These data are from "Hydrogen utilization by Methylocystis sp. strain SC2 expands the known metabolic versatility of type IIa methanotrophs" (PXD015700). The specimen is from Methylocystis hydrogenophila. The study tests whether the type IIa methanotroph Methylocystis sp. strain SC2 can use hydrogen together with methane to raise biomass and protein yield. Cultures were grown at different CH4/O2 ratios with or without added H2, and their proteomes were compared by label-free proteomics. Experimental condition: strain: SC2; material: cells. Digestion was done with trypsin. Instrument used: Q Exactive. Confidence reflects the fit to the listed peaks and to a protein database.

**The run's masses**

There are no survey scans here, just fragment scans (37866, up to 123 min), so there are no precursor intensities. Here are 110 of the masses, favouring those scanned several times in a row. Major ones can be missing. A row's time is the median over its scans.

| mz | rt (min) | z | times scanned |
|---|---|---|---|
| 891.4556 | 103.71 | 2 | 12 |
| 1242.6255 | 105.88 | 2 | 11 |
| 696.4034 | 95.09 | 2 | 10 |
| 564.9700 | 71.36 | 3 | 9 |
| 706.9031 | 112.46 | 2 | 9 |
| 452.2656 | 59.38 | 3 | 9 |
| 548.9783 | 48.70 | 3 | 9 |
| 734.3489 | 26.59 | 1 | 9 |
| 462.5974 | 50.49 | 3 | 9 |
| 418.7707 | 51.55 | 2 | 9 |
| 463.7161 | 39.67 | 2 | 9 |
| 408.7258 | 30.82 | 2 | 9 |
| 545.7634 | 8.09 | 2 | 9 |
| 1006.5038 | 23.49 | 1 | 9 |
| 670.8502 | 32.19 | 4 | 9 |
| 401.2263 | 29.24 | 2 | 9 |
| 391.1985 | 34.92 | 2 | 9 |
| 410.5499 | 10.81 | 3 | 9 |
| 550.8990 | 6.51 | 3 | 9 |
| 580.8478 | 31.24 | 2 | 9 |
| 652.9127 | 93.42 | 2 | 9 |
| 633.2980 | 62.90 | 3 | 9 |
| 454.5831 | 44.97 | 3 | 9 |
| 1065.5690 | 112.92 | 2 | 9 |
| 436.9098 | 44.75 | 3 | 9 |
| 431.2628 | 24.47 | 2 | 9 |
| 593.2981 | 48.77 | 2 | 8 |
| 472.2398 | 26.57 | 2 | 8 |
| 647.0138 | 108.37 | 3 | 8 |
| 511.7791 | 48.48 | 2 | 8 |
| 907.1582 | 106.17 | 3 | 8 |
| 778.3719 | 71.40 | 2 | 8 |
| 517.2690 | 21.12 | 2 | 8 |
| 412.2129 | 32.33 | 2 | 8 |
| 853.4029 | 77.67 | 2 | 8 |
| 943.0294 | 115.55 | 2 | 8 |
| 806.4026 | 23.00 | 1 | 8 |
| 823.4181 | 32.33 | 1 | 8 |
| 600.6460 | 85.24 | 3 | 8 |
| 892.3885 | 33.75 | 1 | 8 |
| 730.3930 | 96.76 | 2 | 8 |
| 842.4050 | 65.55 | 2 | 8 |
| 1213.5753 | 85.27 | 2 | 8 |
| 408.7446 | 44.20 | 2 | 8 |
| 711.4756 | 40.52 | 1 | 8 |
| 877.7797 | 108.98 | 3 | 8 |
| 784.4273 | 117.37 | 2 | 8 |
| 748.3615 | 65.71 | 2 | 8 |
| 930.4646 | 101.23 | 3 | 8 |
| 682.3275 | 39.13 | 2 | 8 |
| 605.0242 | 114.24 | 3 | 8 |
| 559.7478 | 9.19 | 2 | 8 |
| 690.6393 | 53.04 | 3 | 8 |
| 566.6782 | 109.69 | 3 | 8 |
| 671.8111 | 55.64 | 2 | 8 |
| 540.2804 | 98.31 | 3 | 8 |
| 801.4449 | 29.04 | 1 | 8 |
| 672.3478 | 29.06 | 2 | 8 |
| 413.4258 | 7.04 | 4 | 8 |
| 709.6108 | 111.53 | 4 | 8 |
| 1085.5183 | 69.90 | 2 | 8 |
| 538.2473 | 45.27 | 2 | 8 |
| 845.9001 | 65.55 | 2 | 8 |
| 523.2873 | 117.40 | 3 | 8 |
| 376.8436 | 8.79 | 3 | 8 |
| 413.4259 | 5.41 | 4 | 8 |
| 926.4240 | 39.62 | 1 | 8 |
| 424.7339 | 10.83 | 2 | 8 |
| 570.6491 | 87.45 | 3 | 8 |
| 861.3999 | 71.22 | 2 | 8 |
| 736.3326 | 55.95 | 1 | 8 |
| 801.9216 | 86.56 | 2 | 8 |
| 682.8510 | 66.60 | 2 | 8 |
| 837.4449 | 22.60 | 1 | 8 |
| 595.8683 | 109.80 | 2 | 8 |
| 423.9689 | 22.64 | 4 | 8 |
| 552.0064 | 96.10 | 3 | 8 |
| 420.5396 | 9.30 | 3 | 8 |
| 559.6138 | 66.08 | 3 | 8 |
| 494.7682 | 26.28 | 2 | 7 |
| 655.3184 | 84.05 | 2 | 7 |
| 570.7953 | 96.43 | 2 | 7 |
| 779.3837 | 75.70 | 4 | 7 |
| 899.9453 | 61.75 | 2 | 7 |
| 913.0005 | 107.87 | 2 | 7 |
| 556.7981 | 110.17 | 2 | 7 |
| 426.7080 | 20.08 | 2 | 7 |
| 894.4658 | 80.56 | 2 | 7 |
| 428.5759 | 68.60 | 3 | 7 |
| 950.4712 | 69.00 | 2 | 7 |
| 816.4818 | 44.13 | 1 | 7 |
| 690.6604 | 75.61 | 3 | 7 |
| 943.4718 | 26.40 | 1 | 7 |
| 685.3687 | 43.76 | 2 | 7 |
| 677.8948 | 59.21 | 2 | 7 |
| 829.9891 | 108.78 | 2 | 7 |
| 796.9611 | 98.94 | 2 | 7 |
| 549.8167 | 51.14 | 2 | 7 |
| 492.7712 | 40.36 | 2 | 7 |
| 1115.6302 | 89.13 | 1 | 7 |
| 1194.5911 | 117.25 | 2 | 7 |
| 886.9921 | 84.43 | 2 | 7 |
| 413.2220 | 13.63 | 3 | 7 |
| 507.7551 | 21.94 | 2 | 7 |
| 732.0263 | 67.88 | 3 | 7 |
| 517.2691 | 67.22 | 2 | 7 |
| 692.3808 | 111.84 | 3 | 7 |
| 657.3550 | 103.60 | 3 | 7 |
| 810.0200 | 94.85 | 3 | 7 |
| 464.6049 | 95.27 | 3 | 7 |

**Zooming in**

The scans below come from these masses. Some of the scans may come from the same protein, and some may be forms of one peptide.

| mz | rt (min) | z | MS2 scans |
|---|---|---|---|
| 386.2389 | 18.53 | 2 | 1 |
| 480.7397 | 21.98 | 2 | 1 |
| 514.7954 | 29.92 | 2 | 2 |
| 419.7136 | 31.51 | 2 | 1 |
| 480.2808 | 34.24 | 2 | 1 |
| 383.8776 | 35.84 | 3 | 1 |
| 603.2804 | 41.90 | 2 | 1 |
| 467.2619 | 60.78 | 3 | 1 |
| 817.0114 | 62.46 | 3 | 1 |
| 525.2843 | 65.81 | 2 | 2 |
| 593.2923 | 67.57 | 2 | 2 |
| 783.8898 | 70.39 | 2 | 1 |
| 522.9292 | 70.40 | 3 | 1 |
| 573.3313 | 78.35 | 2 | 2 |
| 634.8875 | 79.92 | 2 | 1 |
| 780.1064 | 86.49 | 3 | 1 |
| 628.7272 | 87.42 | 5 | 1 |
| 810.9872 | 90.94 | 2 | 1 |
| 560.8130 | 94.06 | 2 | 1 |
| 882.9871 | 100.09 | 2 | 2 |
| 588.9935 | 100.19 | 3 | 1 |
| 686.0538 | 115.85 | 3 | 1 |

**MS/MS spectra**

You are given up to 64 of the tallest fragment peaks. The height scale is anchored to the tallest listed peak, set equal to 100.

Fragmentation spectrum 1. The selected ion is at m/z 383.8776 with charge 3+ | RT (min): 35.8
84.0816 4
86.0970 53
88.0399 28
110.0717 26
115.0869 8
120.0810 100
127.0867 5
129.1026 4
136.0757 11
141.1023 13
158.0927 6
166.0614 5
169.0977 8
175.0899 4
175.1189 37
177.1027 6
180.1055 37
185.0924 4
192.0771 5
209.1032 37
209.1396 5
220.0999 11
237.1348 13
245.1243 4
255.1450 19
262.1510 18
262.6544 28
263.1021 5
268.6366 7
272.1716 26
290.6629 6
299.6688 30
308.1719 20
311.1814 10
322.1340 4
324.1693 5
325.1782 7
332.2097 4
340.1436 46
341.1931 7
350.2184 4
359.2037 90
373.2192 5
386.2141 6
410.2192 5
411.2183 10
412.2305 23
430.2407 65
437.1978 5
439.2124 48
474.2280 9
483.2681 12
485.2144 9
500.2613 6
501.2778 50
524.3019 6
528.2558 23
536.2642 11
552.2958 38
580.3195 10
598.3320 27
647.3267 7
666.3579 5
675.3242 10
Fragment ions: 175.12 y1 +R, 272.17 y2 +P, 373.22 y3 +T, 430.24 y4 +G, 501.28 y5 +A, 598.33 y6 +P, 299.67 y6²⁺, 340.14 b3 +AMH, 439.21 b4 +V, 552.30 b5 +I, 325.18 b6²⁺ +P, 158.09 y1-NH3, 255.15 y2-NH3, 412.23 y4-H2O, 483.27 y5-H2O, 580.32 y6-H2O, 290.66 y6-H2O²⁺, 322.13 b3-H2O, 175.09 a2, 411.22 a4, 524.30 a5, 141.10 int. PA-CO, 169.10 int. PA, 209.14 int. HV-CO, 237.13 int. HV, 350.22 int. HVI, 86.10 L/I immonium, 110.07 H immonium
Candidates:
#1 AMHVIPAGTPR 0.95

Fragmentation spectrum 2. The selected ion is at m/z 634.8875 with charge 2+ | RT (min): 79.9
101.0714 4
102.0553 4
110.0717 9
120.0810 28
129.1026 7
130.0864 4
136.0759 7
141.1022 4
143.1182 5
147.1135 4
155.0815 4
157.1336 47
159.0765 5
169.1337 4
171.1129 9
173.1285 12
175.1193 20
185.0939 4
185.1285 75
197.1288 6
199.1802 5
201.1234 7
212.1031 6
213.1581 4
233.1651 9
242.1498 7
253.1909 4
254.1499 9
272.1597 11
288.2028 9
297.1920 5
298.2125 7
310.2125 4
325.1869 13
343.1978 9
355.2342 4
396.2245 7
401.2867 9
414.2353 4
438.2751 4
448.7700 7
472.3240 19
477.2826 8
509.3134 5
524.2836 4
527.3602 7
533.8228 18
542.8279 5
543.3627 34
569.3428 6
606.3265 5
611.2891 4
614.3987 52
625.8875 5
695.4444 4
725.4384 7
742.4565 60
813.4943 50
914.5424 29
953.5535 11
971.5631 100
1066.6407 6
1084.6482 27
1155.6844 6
Fragment ions: 175.12 y1 +R, 288.20 y2 +L, 401.29 y3 +L, 472.32 y4 +A, 543.36 y5 +A, 614.40 y6 +A, 742.46 y7 +Q, 813.49 y8 +A, 914.54 y9 +T, 971.56 y10 +G, 1084.65 y11 +L, 542.83 y11²⁺, 1155.68 y12 +A, 185.13 b2 +LA, 298.21 b3 +L, 355.23 b4 +G, 448.77 y9-H2O²⁺, 953.55 y10-H2O, 477.28 y10-H2O²⁺, 1066.64 y11-H2O, 533.82 y11-H2O²⁺, 569.34 y12-H2O²⁺, 438.28 b5-H2O, 509.31 b6-H2O, 157.13 a2, 625.89 precursor-H2O²⁺, 143.12 int. LG-CO, 159.08 int. GT, 171.11 int. LG, 242.15 int. ALG, 254.15 int. LGT-H2O, 272.16 int. LGT, 343.20 int. ALGT, 101.07 Q immonium
Candidates:
#1 LALGTAQAAALLR 0.99

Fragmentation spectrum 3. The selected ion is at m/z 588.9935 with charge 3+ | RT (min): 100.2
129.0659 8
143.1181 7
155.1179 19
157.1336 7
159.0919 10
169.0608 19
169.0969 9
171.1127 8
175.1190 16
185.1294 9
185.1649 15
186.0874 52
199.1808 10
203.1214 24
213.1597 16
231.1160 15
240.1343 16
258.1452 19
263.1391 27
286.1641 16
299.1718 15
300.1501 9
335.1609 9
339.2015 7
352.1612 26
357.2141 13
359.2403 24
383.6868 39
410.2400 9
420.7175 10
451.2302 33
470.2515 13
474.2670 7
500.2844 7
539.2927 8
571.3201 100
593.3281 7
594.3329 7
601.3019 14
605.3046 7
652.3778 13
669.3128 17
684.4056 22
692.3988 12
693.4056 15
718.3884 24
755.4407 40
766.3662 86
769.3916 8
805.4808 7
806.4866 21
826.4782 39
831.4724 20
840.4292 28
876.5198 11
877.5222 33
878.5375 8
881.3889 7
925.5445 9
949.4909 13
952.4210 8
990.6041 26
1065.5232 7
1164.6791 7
Fragment ions: 175.12 y1 +R, 359.24 y3 +AL, 474.27 y4 +D, 571.32 y5 +P, 286.16 y5²⁺, 684.41 y6 +L, 755.44 y7 +A, 826.48 y8 +A, 925.54 y9 +V, 1164.68 y12 +PAA, 231.12 b2 +VM, 601.30 b6, 769.39 b8 +PA, 840.43 b9 +A, 203.12 a2, 240.13 int. APA, 339.20 int. PAAV, 410.24 int. PAAVA
Candidates:
#1 VMADIAPAAVAALPDALR 0.99

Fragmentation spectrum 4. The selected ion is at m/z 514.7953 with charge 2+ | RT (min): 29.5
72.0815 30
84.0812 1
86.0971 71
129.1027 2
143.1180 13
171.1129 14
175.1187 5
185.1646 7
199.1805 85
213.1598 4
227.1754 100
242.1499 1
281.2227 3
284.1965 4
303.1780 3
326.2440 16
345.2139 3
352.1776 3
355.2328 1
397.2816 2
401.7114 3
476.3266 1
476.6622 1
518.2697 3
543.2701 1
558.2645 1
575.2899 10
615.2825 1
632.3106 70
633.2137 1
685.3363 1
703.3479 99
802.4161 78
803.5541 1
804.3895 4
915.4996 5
Fragment ions: 175.12 y1 +R, 303.18 y3 +GA, 518.27 y5 +SQ, 575.29 y6 +G, 632.31 y7 +G, 703.35 y8 +A, 352.18 y8²⁺, 802.42 y9 +V, 401.71 y9²⁺, 915.50 y10 +L, 227.18 b2 +LL, 326.24 b3 +V, 397.28 b4 +A, 558.26 y6-NH3, 615.28 y7-NH3, 685.34 y8-H2O, 199.18 a2, 143.12 int. VA-CO, 171.11 int. VA, 185.16 int. LV-CO, 213.16 int. LV, 284.20 int. LVA, 72.08 V immonium, 86.10 L/I immonium
Candidates:
#1 LLVAGGSQGAR 0.99

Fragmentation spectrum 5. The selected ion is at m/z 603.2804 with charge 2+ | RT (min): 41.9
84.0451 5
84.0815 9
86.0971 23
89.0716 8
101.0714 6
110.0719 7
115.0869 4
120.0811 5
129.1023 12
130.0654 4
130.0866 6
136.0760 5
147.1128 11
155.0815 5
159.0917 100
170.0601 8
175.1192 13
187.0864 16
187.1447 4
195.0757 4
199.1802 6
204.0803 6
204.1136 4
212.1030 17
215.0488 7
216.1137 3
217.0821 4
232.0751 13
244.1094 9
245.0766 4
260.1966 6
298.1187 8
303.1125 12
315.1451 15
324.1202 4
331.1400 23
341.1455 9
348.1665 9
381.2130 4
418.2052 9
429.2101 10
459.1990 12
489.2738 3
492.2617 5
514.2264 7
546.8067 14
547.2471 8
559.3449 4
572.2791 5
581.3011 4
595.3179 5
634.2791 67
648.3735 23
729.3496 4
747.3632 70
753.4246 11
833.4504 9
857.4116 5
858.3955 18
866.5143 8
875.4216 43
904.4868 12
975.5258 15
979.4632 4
Fragment ions: 175.12 y1 +R, 418.21 y3 +NE, 547.25 y4 +E, 634.28 y5 +S, 747.36 y6 +L, 875.42 y7 +Q, 331.14 b3 +SGW, 459.20 b4 +Q, 572.28 b5 +L, 729.35 y6-H2O, 857.41 y7-H2O, 858.40 y7-NH3, 429.21 y7-H2O²⁺, 216.11 int. GW-CO, 217.08 int. SE, 244.11 int. GW, 315.15 int. WQ, 84.05 E-H2O immonium, 86.10 L/I immonium, 101.07 Q immonium, 159.09 W immonium
Candidates:
#1 SGWQLSENER 0.99

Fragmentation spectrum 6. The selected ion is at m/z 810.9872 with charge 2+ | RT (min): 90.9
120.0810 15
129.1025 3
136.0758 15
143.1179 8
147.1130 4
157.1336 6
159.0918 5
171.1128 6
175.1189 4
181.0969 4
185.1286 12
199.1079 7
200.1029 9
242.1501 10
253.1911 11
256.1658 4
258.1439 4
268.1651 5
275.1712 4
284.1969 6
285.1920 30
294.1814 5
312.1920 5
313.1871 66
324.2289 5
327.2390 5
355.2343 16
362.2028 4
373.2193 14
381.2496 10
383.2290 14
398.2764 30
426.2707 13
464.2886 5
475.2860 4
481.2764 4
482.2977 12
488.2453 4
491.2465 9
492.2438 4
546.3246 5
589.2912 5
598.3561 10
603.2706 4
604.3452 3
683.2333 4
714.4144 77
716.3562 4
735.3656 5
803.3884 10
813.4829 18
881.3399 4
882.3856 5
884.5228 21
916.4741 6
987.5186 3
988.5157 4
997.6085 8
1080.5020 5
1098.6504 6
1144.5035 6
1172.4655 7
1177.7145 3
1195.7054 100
Fragment ions: 147.11 y1 +K, 362.20 y3 +QS, 475.29 y4 +L, 546.32 y5 +A, 714.41 y7 +PA, 813.48 y8 +V, 884.52 y9 +A, 997.61 y10 +L, 1098.65 y11 +T, 1195.71 y12 +P, 598.36 y12²⁺, 185.13 b2 +IA, 256.17 b3 +A, 313.19 b4 +G, 426.27 b5 +L, 129.10 y1-H2O, 157.13 a2, 285.19 a4, 398.28 a5, 143.12 int. GL-CO, 171.11 int. GL, 181.10 int. PT-H2O, 199.11 int. PT, 200.10 int. AAG, 242.15 int. LQ, 268.17 int. GLP, 284.20 int. LAV, 294.18 int. LPT-H2O, 312.19 int. LPT, 381.25 int. LAVP, 383.23 int. PTLA, 481.28 int. PAALQ, 482.30 int. PTLAV
Candidates:
#1 IAAGLPTLAVPAALQSK 0.95

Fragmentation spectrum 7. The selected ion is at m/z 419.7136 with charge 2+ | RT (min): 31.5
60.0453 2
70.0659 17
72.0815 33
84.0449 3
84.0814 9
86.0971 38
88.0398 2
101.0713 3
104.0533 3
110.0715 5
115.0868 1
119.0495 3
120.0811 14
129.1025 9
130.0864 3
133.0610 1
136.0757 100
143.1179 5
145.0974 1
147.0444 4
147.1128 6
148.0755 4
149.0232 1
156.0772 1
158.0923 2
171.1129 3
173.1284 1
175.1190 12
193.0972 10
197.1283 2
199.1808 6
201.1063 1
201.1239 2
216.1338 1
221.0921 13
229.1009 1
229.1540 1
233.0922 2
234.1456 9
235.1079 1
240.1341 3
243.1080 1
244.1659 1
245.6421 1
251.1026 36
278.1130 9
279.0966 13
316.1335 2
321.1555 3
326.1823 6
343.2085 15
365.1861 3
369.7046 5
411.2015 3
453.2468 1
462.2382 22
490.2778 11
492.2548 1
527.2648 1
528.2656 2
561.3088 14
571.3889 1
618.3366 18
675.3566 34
Fragment ions: 175.12 y1 +R, 343.21 y3 +PA, 490.28 y4 +F, 245.64 y4²⁺, 561.31 y5 +A, 618.34 y6 +G, 675.36 y7 +G, 221.09 b2 +YG, 278.11 b3 +G, 158.09 y1-NH3, 326.18 y3-NH3, 193.10 a2, 411.20 precursor-NH3²⁺, 70.07 P immonium, 120.08 F immonium, 136.08 Y immonium
Candidates:
#1 YGGAFPAR 0.99

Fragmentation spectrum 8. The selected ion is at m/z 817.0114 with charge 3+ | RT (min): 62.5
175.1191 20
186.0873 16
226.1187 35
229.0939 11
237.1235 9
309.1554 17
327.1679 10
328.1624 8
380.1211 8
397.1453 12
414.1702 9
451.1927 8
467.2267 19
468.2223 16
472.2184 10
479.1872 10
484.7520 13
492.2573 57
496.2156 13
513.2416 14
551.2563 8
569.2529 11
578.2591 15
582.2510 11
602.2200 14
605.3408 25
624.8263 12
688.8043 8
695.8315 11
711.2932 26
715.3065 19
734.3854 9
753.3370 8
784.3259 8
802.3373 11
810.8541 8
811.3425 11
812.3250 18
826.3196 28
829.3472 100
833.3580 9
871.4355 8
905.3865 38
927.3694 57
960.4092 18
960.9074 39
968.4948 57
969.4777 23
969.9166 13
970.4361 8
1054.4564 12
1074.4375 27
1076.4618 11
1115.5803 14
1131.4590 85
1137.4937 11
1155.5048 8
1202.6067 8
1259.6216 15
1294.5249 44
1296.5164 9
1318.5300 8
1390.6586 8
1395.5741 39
Fragment ions: 175.12 y1 +R, 467.23 y3 +YE, 582.25 y4 +D, 711.29 y5 +E, 826.32 y6 +D, 927.37 y7 +T, 1074.44 y8 +F, 1131.46 y9 +G, 1294.52 y10 +Y, 1395.57 y11 +T, 810.85 y13²⁺ +PQ, 602.22 b5, 715.31 b6 +L, 829.35 b7 +N, 1054.46 b9 +PQ, 1155.50 b10 +T, 578.26 b10²⁺, 802.34 y13-NH3²⁺, 812.33 b7-NH3, 1137.49 b10-H2O, 569.25 b10-H2O²⁺, 811.34 precursor-NH3³⁺, 226.12 int. PQ, 309.16 int. PQT-H2O, 327.17 int. PQT
Candidates:
#1 YDHGELNPQTYGFTDEDYER 0.99

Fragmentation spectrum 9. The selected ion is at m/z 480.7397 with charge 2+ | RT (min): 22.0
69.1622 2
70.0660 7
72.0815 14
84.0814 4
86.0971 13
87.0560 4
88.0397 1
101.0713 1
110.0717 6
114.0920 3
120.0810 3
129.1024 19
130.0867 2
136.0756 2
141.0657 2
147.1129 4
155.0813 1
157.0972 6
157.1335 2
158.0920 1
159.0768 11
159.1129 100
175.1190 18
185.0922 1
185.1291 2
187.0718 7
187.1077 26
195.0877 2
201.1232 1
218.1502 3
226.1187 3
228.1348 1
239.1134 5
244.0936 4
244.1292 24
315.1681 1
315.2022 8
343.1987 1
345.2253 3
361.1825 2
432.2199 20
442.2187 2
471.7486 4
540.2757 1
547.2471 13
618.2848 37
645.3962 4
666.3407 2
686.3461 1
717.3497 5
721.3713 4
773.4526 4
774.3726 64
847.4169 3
Fragment ions: 175.12 y1 +R, 361.18 y3 +AD, 432.22 y4 +A, 547.25 y5 +D, 618.28 y6 +A, 717.35 y7 +V, 774.37 y8 +G, 187.11 b2 +SV, 244.13 b3 +G, 343.20 b4 +V, 158.09 y1-NH3, 226.12 b3-H2O, 159.11 a2, 315.20 a4, 129.10 int. VG-CO, 157.10 int. VG, 159.08 int. AD-CO, 187.07 int. AD, 228.13 int. GVA, 72.08 V immonium, 88.04 D immonium
Candidates:
#1 SVGVADAADR 0.99

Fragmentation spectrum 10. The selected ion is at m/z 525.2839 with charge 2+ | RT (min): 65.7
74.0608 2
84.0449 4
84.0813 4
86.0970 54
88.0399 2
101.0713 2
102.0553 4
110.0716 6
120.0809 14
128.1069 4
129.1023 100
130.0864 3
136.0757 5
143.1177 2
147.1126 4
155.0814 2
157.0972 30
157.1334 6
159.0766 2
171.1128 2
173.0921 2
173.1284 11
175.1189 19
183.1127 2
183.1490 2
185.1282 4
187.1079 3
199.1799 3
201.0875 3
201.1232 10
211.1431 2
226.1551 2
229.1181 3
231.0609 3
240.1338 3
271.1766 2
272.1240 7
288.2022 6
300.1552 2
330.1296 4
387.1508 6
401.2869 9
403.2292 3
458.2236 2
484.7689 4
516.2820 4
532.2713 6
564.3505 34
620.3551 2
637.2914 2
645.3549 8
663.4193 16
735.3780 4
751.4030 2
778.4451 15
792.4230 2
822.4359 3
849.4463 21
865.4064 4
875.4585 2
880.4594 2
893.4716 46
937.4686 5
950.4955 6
Fragment ions: 175.12 y1 +R, 288.20 y2 +L, 401.29 y3 +L, 564.35 y4 +Y, 663.42 y5 +V, 778.45 y6 +D, 893.47 y7 +D, 157.10 b2 +GV, 272.12 b3 +D, 387.15 b4 +D, 875.46 b8, 271.18 y2-NH3, 129.10 a2, 516.28 precursor-H2O²⁺, 231.06 int. DD, 330.13 int. VDD, 86.10 L/I immonium, 88.04 D immonium, 136.08 Y immonium
Candidates:
#1 GVDDVYLLR 0.99

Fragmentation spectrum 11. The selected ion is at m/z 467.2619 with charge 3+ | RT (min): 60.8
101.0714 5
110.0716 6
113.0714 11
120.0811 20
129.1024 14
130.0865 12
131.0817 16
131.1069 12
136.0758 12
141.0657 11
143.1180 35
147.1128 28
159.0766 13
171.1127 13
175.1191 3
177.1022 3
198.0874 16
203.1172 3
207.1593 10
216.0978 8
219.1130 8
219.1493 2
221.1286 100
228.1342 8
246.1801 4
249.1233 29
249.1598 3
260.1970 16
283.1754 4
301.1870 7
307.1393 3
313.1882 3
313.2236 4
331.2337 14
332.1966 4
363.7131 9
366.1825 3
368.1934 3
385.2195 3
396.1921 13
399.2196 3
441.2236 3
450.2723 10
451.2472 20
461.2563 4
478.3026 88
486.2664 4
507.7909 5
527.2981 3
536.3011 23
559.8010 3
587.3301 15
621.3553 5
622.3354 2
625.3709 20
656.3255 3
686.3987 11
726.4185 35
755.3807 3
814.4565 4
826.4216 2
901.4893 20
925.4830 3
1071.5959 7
Fragment ions: 147.11 y1 +K, 246.18 y2 +V, 450.27 y4 +GF, 587.33 y5 +H, 686.40 y6 +V, 814.46 y7 +Q, 901.49 y8 +S, 451.25 y8²⁺, 507.79 y9²⁺ +L, 1071.60 y10 +G, 536.30 y10²⁺, 621.36 y12²⁺ +GL, 159.08 b2 +GT, 216.10 b3 +G, 129.10 y1-H2O, 130.09 y1-NH3, 399.22 y7-NH3²⁺, 527.30 y10-H2O²⁺, 141.07 b2-H2O, 198.09 b3-H2O, 368.19 b5-H2O, 131.08 a2, 461.26 precursor-H2O³⁺, 228.13 int. GLG, 441.22 int. VHGF, 101.07 Q immonium, 110.07 H immonium, 120.08 F immonium
Candidates:
#1 GTGLGLSQVHGFVK 0.99

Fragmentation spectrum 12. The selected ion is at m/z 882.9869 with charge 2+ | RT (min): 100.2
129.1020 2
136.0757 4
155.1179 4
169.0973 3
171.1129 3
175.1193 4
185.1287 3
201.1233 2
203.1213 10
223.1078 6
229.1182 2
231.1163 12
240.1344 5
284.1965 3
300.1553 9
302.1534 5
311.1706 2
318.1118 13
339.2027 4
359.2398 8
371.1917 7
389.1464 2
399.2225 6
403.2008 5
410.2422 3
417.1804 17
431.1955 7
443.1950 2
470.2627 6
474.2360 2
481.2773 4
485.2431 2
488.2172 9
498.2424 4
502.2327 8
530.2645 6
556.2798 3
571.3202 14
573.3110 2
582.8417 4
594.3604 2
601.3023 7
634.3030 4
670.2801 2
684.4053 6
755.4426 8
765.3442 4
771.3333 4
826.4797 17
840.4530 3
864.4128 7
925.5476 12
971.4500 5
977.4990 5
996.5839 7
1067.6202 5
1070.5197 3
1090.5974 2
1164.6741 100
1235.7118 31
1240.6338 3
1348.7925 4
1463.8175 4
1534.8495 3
The same neutral mass as scan 3, in a different charge state and at about the same time. Shared peaks include that scan's y1, y3, y5, y6, y7, y8, y9 and y12.
Fragment ions: 175.12 y1 +R, 359.24 y3 +AL, 571.32 y5 +PD, 684.41 y6 +L, 755.44 y7 +A, 826.48 y8 +A, 925.55 y9 +V, 996.58 y10 +A, 1067.62 y11 +A, 1164.67 y12 +P, 582.84 y12²⁺, 1235.71 y13 +A, 1348.79 y14 +I, 1463.82 y15 +D, 1534.85 y16 +A, 231.12 b2 +VM, 302.15 b3 +A, 417.18 b4 +D, 530.26 b5 +I, 601.30 b6 +A, 203.12 a2, 573.31 a6, 169.10 int. AP, 171.11 int. AV, 185.13 int. IA, 201.12 int. DI-CO, 229.12 int. DI, 240.13 int. APA, 300.16 int. ADI, 311.17 int. APAA, 318.11 int. MAD, 339.20 int. PAAV, 371.19 int. ADIA, 410.24 int. PAAVA, 431.20 int. MADI, 481.28 int. PAAVAA
Candidates:
#1 VMADIAPAAVAALPDALR 0.99

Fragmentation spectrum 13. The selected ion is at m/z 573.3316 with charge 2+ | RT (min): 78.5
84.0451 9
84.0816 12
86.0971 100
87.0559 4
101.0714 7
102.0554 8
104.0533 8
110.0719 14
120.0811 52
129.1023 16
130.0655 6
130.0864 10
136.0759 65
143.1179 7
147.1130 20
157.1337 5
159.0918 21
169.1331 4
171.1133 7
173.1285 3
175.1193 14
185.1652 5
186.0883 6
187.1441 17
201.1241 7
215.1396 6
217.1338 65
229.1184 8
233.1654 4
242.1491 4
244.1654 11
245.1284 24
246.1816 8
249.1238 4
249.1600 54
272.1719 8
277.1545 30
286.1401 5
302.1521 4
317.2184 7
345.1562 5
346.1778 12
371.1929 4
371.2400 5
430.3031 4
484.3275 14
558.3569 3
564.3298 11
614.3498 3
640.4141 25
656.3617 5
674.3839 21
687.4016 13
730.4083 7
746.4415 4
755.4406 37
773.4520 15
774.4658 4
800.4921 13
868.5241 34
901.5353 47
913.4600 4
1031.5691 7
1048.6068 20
Fragment ions: 147.11 y1 +K, 246.18 y2 +V, 317.22 y3 +A, 430.30 y4 +L, 558.36 y5 +Q, 687.40 y6 +E, 800.49 y7 +L, 901.54 y8 +T, 1048.61 y9 +F, 245.13 b2 +PF, 346.18 b3 +T, 129.10 y1-H2O, 130.09 y1-NH3, 1031.57 y9-NH3, 217.13 a2, 564.33 precursor-H2O²⁺, 143.12 int. AV-CO, 171.11 int. AV, 187.14 int. TL-CO, 215.14 int. TL, 242.15 int. QL, 249.12 int. FT, 371.19 int. LEQ, 84.05 E-H2O immonium, 84.08 K-NH3 immonium, 86.10 L/I immonium, 101.07 Q immonium, 102.06 E immonium, 120.08 F immonium
Candidates:
#1 PFTLEQLAVK 0.99

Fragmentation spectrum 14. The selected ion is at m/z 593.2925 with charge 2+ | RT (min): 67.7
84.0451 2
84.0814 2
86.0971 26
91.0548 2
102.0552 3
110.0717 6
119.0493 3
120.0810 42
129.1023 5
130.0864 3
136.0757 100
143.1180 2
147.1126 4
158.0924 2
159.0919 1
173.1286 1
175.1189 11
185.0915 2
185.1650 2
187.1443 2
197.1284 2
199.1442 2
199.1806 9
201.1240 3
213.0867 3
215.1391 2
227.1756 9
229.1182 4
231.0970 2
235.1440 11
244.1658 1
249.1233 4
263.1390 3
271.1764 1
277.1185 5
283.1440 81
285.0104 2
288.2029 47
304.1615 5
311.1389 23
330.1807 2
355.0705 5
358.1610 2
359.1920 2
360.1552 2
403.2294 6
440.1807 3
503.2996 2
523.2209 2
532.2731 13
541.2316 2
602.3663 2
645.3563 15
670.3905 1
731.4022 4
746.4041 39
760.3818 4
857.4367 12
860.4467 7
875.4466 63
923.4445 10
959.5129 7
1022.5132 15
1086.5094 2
Fragment ions: 175.12 y1 +R, 304.16 y2 +E, 532.27 y4 +LD, 645.36 y5 +L, 760.38 y6 +D, 923.44 y7 +Y, 1086.51 y8 +Y, 263.14 b2 +VY, 541.23 b4 +YD, 158.09 y1-NH3, 523.22 b4-H2O, 235.14 a2, 358.16 int. LDE, 84.05 E-H2O immonium, 86.10 L/I immonium, 102.06 E immonium, 136.08 Y immonium
Candidates:
#1 VYYDLLDER 0.95

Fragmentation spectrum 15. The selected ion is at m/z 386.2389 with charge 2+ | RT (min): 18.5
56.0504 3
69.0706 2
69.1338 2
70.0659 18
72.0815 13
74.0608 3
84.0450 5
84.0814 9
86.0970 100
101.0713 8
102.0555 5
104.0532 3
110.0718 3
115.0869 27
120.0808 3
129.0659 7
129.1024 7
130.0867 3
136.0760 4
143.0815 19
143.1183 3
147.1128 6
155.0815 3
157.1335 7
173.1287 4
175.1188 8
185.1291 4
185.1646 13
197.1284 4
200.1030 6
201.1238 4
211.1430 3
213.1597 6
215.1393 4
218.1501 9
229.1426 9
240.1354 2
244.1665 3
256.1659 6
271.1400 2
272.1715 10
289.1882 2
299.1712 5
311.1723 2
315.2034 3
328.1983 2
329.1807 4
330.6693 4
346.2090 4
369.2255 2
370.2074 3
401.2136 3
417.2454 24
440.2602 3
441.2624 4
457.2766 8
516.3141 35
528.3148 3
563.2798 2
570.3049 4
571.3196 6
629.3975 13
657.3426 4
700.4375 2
Fragment ions: 175.12 y1 +R, 516.31 y4 +DII, 629.40 y5 +I, 315.20 y5²⁺, 700.44 y6 +A, 143.08 b2 +AA, 256.17 b3 +I, 115.09 a2, 157.13 int. AI-CO, 185.13 int. AI, 86.10 L/I immonium
Candidates:
#1 AAIDIIR 0.35
Likely interfering peptide: AGAGLEPR (2+, m/z 385.71): 129.07 b2, 200.10 b3, 272.17 y2, 370.21 b5, 401.21 y3, 571.32 y5

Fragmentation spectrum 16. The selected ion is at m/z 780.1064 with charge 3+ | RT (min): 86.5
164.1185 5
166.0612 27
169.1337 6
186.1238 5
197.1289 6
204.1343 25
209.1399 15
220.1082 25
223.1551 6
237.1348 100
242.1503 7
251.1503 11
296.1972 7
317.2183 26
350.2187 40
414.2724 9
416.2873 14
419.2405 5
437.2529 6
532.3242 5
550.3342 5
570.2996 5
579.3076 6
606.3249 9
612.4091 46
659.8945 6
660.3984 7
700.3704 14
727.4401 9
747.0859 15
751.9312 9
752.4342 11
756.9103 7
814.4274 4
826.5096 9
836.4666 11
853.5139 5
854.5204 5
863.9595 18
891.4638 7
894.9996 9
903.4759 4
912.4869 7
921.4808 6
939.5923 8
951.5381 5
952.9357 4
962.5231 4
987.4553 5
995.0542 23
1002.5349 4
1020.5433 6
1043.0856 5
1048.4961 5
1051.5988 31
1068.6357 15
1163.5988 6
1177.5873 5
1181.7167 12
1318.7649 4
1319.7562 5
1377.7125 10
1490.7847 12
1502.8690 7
Fragment ions: 204.13 y2 +GK, 317.22 y3 +L, 416.29 y4 +V, 612.41 y6 +PV, 727.44 y7 +D, 826.51 y8 +V, 939.59 y9 +I, 1068.64 y10 +E, 1181.72 y11 +L, 1318.76 y12 +H, 659.89 y12²⁺, 1502.87 y14 +PS, 751.93 y14²⁺, 895.00 y17²⁺ +TAN, 951.54 y18²⁺ +L, 995.05 y19²⁺ +S, 1051.60 y20²⁺ +L, 747.09 y21³⁺ +H, 237.13 b2 +VH, 350.22 b3 +L, 437.25 b4 +S, 550.33 b5 +L, 836.47 b8 +TAN, 1020.54 b10 +PS, 579.31 b11²⁺ +H, 700.37 b13²⁺ +LE, 756.91 b14²⁺ +I, 863.96 b16²⁺ +VD, 912.49 b17²⁺ +P, 186.12 y2-H2O, 1043.09 y20-NH3²⁺, 419.24 b4-H2O, 532.32 b5-H2O, 1002.53 b10-H2O, 570.30 b11-H2O²⁺, 903.48 b17-H2O²⁺, 209.14 a2, 169.13 int. PV-CO, 197.13 int. PV, 223.16 int. HL-CO, 251.15 int. HL, 296.20 int. PVV, 660.40 y12²⁺ iso1, 752.43 y14²⁺ iso1
Candidates:
#1 VHLSLTANPSHLEIVDPVVLGK 0.99

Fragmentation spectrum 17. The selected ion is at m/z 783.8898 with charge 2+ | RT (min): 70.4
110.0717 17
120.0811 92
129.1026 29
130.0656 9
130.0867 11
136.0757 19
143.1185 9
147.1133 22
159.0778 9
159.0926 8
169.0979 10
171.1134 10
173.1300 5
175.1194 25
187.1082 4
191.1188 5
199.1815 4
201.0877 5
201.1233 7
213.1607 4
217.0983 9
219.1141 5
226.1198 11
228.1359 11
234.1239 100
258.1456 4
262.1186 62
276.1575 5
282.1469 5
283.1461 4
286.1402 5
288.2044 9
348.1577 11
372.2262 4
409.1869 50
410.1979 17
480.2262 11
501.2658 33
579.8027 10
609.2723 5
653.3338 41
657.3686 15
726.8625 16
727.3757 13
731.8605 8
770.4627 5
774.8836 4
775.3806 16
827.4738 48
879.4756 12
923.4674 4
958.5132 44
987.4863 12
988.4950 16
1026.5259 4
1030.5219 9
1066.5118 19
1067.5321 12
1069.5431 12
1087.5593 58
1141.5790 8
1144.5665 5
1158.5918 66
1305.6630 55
Fragment ions: 147.11 y1 +K, 276.16 y2 +E, 501.27 y4 +PQ, 770.46 y6 +VR(+14.02), 827.47 y7 +G, 958.51 y8 +M, 1087.56 y9 +E, 1158.59 y10 +A, 579.80 y10²⁺, 1305.66 y11 +F, 653.33 y11²⁺, 726.86 y12²⁺ +F, 262.12 b2 +NF, 409.19 b3 +F, 480.23 b4 +A, 609.27 b5 +E, 1066.51 b9, 129.10 y1-H2O, 130.09 y1-NH3, 258.15 y2-H2O, 1069.54 y9-H2O, 1141.58 y10-NH3, 234.12 a2, 774.88 precursor-H2O²⁺, 775.38 precursor-NH3²⁺, 191.12 int. FA-CO, 201.09 int. AE, 219.11 int. FA, 226.12 int. PQ, 348.16 int. FAE, 120.08 F immonium
Candidates:
#1 NFFAEMGVR(+14.02)PQEK 0.50

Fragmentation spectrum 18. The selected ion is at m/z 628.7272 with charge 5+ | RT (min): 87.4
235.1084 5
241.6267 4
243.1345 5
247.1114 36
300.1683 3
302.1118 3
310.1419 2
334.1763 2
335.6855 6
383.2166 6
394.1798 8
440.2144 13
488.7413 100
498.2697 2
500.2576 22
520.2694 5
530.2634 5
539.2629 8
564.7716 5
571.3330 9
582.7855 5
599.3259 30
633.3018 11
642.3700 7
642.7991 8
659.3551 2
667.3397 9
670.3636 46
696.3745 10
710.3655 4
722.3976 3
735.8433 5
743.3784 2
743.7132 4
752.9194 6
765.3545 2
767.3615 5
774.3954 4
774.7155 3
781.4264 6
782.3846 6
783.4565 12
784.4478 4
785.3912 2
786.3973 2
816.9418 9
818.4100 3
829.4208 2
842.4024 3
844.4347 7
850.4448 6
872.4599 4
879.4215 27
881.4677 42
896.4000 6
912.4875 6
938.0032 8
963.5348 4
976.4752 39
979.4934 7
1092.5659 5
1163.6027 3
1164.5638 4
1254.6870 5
Fragment ions: 383.22 y3 +AHR, 520.27 y4 +H, 667.34 y5 +F, 334.18 y5²⁺, 782.38 y6 +D, 879.42 y7 +P, 440.21 y7²⁺, 976.48 y8 +P, 488.74 y8²⁺, 539.26 y9²⁺ +T, 1164.56 y10 +S, 582.79 y10²⁺, 633.30 y11²⁺ +T, 818.41 y15²⁺, 743.38 y20³⁺, 786.40 y21³⁺ +E, 500.26 b5, 599.33 b6 +V, 300.17 b6²⁺, 670.36 b7 +A, 335.69 b7²⁺, 783.46 b8 +L, 912.49 b9 +E, 1254.69 b12 +TLQ, 696.37 b13²⁺ +H, 752.92 b14²⁺ +I, 781.43 b15²⁺ +G, 816.94 b16²⁺ +A, 881.47 b17²⁺ +E, 938.00 b18²⁺ +I, 659.36 b19³⁺ +T, 765.35 y6-NH3, 530.26 y9-H2O²⁺, 241.63 b5-H2O²⁺, 498.27 b10-H2O²⁺, 872.46 b17-H2O²⁺, 571.33 a6, 642.37 a7, 243.13 int. LE, 310.14 int. PPD, 743.71 y20³⁺ iso1
Candidates:
#1 RGQTGVALETLQHIGAEITSTPPDFHAHR 0.99

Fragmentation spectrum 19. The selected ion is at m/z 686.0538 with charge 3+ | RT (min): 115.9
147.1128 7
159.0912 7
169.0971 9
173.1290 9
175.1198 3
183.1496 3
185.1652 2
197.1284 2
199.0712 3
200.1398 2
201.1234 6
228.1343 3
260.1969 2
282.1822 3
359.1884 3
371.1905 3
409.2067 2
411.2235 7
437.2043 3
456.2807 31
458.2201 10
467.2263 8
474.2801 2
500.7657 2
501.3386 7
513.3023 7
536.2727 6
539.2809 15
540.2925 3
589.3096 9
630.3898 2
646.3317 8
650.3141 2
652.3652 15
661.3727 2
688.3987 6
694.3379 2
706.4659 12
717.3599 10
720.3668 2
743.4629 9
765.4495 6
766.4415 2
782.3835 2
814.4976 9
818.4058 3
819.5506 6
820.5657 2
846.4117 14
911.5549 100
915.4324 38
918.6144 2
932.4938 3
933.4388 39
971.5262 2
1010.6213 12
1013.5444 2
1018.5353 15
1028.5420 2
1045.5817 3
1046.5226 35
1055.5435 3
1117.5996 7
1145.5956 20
Fragment ions: 147.11 y1 +K, 260.20 y2 +I, 501.34 y4 +QI, 630.39 y5 +E, 743.46 y6 +L, 814.50 y7 +A, 911.55 y8 +P, 456.28 y8²⁺, 1010.62 y9 +V, 474.28 b4, 589.31 b5 +D, 646.33 b6 +G, 717.36 b7 +A, 359.19 b7²⁺, 846.41 b8 +E, 933.44 b9 +S, 467.23 b9²⁺, 1046.52 b10 +I, 1145.60 b11 +V, 915.43 b9-H2O, 458.22 b9-H2O²⁺, 1018.54 a10, 1117.60 a11, 169.10 int. PA, 173.13 int. SI-CO, 197.13 int. VP, 201.12 int. SI, 282.18 int. PAL, 371.19 int. LEQ, 411.22 int. PALE, 539.28 int. PALEQ, 652.37 int. PALEQI
Candidates:
#1 RFGLDGAESIVPALEQIIK 0.99

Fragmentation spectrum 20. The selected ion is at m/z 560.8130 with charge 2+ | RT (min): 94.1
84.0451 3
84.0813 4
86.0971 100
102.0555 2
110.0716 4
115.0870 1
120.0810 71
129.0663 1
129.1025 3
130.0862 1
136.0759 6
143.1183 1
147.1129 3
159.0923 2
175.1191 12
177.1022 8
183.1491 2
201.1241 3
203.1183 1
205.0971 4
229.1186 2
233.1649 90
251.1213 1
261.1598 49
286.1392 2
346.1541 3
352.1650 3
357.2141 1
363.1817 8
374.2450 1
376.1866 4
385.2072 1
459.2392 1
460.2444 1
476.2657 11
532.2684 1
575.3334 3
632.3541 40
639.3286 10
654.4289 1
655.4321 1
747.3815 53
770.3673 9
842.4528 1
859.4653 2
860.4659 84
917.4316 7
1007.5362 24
Fragment ions: 175.12 y1 +R, 363.18 y3 +GM, 476.27 y4 +L, 575.33 y5 +V, 632.35 y6 +G, 747.38 y7 +D, 860.47 y8 +L, 1007.54 y9 +F, 261.16 b2 +IF, 374.25 b3 +L, 346.15 y3-NH3, 459.24 y4-NH3, 842.45 y8-H2O, 233.16 a2, 201.12 int. LD-CO, 229.12 int. LD, 286.14 int. LDG, 376.19 int. FLD, 385.21 int. LDGV, 86.10 L/I immonium, 120.08 F immonium
Candidates:
#1 IFLDGVLGMR 0.99
Likely interfering peptide: GFFMGLYMR (2+, m/z 561.27): 205.10 b2, 352.17 b3, 639.33 y5, 770.37 y6, 917.43 y7

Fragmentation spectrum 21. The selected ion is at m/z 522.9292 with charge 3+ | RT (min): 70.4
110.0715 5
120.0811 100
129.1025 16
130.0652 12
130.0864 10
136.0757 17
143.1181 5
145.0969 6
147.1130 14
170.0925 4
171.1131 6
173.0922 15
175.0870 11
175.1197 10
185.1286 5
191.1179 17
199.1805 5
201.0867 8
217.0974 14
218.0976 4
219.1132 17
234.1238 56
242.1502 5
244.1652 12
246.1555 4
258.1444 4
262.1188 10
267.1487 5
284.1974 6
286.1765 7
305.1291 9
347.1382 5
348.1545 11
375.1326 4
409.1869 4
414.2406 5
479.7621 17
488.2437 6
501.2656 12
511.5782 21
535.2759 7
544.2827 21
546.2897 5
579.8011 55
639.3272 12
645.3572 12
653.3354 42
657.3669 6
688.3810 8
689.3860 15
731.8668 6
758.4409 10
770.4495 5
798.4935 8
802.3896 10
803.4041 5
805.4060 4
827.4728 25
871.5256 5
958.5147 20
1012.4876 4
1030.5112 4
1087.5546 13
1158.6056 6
Fragment ions: 147.11 y1 +K, 501.27 y4 +PQE, 770.45 y6 +VR(+14.02), 827.47 y7 +G, 414.24 y7²⁺, 958.51 y8 +M, 479.76 y8²⁺, 1087.55 y9 +E, 544.28 y9²⁺, 579.80 y10²⁺ +A, 653.34 y11²⁺ +F, 262.12 b2 +NF, 409.19 b3 +F, 129.10 y1-H2O, 130.09 y1-NH3, 258.14 y2-H2O, 535.28 y9-H2O²⁺, 234.12 a2, 173.09 int. AE-CO, 191.12 int. FA-CO, 201.09 int. AE, 219.11 int. FA, 348.15 int. FAE, 120.08 F immonium
Candidates:
#1 NFFAEMGVR(+14.02)PQEK 0.70

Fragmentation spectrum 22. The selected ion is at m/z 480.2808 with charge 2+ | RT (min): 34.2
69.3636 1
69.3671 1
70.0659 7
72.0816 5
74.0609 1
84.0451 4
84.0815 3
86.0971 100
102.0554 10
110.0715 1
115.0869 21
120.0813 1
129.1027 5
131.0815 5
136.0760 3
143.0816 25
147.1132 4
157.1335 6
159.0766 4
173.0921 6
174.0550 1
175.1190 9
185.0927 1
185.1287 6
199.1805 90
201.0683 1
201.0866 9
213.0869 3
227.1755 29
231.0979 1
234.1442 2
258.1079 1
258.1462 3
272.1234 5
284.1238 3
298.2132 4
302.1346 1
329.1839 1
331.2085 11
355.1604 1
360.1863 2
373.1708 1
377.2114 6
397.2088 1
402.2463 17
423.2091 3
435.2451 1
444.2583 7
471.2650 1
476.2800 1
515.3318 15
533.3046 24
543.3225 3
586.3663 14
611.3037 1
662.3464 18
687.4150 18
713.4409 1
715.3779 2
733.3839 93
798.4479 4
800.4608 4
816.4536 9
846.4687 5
Fragment ions: 175.12 y1 +R, 377.21 y3 +TT, 476.28 y4 +V, 533.30 y5 +G, 662.35 y6 +E, 733.38 y7 +A, 846.47 y8 +I, 227.18 b2 +LI, 298.21 b3 +A, 360.19 y3-NH3, 715.38 y7-H2O, 199.18 a2, 157.13 int. IA-CO, 173.09 int. AE-CO, 185.13 int. IA, 201.09 int. AE, 258.11 int. AEG, 258.15 int. GVT, 72.08 V immonium, 74.06 T immonium, 84.05 E-H2O immonium, 86.10 L/I immonium, 102.06 E immonium
Candidates:
#1 LIAEGVTTR 0.99
Likely interfering peptide: AAETALAGVR (2+, m/z 479.77): 143.08 b2, 272.12 b3, 331.21 y3, 373.17 b4, 402.25 y4, 515.33 y5, 586.37 y6, 687.42 y7, 816.45 y8

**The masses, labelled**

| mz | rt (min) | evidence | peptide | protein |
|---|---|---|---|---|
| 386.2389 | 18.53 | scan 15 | AAIDIIR (only a guess) | histidine kinase (A0A3G8M5J0), if the peptide is right |
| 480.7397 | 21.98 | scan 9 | SVGVADAADR | murG |
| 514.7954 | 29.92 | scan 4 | LLVAGGSQGAR | murG |
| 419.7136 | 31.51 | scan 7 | YGGAFPAR | murG |
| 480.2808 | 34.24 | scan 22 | LIAEGVTTR | 2-oxoglutarate dehydrogenase E1 component (A0ABX6EH51) |
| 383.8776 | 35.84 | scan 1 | AMHVIPAGTPR | a variant or close relative of murG |
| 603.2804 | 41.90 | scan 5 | SGWQLSENER | 2-oxoglutarate dehydrogenase E1 component (A0ABX6EH51) |
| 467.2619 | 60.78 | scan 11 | GTGLGLSQVHGFVK | histidine kinase (A0A3G8M5J0) |
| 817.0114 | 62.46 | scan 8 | YDHGELNPQTYGFTDEDYER | 2-oxoglutarate dehydrogenase E1 component (A0ABX6EH51) |
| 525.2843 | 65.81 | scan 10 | GVDDVYLLR | 2-oxoglutarate dehydrogenase E1 component (A0ABX6EH51) |
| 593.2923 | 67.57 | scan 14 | VYYDLLDER | 2-oxoglutarate dehydrogenase E1 component (A0ABX6EH51) |
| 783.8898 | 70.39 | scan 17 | NFFAEMGVR(+14.02)PQEK (only a guess) | 2-oxoglutarate dehydrogenase E1 component (A0ABX6EH51), if the peptide is right |
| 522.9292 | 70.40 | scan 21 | NFFAEMGVR(+14.02)PQEK (uncertain) | 2-oxoglutarate dehydrogenase E1 component (A0ABX6EH51), if the peptide is right |
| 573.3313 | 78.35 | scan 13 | PFTLEQLAVK | histidine kinase (A0A3G8M5J0) |
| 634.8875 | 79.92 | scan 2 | LALGTAQAAALLR | a variant or close relative of murG |
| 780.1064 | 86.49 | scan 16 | VHLSLTANPSHLEIVDPVVLGK | 2-oxoglutarate dehydrogenase E1 component (A0ABX6EH51) |
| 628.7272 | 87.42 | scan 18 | RGQTGVALETLQHIGAEITSTPPDFHAHR | 2-oxoglutarate dehydrogenase E1 component (A0ABX6EH51) |
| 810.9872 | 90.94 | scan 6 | IAAGLPTLAVPAALQSK | murG |
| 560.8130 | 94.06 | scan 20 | IFLDGVLGMR | 2-oxoglutarate dehydrogenase E1 component (A0ABX6EH51) |
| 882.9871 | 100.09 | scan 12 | VMADIAPAAVAALPDALR | murG |
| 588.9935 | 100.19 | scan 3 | VMADIAPAAVAALPDALR | murG |
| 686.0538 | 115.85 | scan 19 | RFGLDGAESIVPALEQIIK | 2-oxoglutarate dehydrogenase E1 component (A0ABX6EH51) |

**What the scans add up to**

- Scans 1, 2, 3, 4, 6, 7, 9 and 12: 7 peptides of UDP-N-acetylglucosamine--N-acetylmuramyl-(pentapeptide) pyrophosphoryl-undecaprenol N-acetylglucosamine transferase (murG, A0A3G8M802, Methylocystis rosea) or of its close relatives.
- Scans 5, 8, 10, 14, 16, 18, 19, 20 and 22: 9 peptides of 2-oxoglutarate dehydrogenase E1 component (F7D13_08680, A0ABX6EH51, Methylocystis rosea). These scans cover residues 157-176, 178-187, 266-284, 355-376, 535-543, 584-622, 884-892 and 896-904 of its 995 residues. Scans 17 and 21 may belong here too.
- Scans 11 and 13: 2 peptides of histidine kinase (EHO51_06575, A0A3G8M5J0, Methylocystis rosea). These scans cover residues 441-454 and 607-616 of its 624 residues. Scan 15 may belong here too.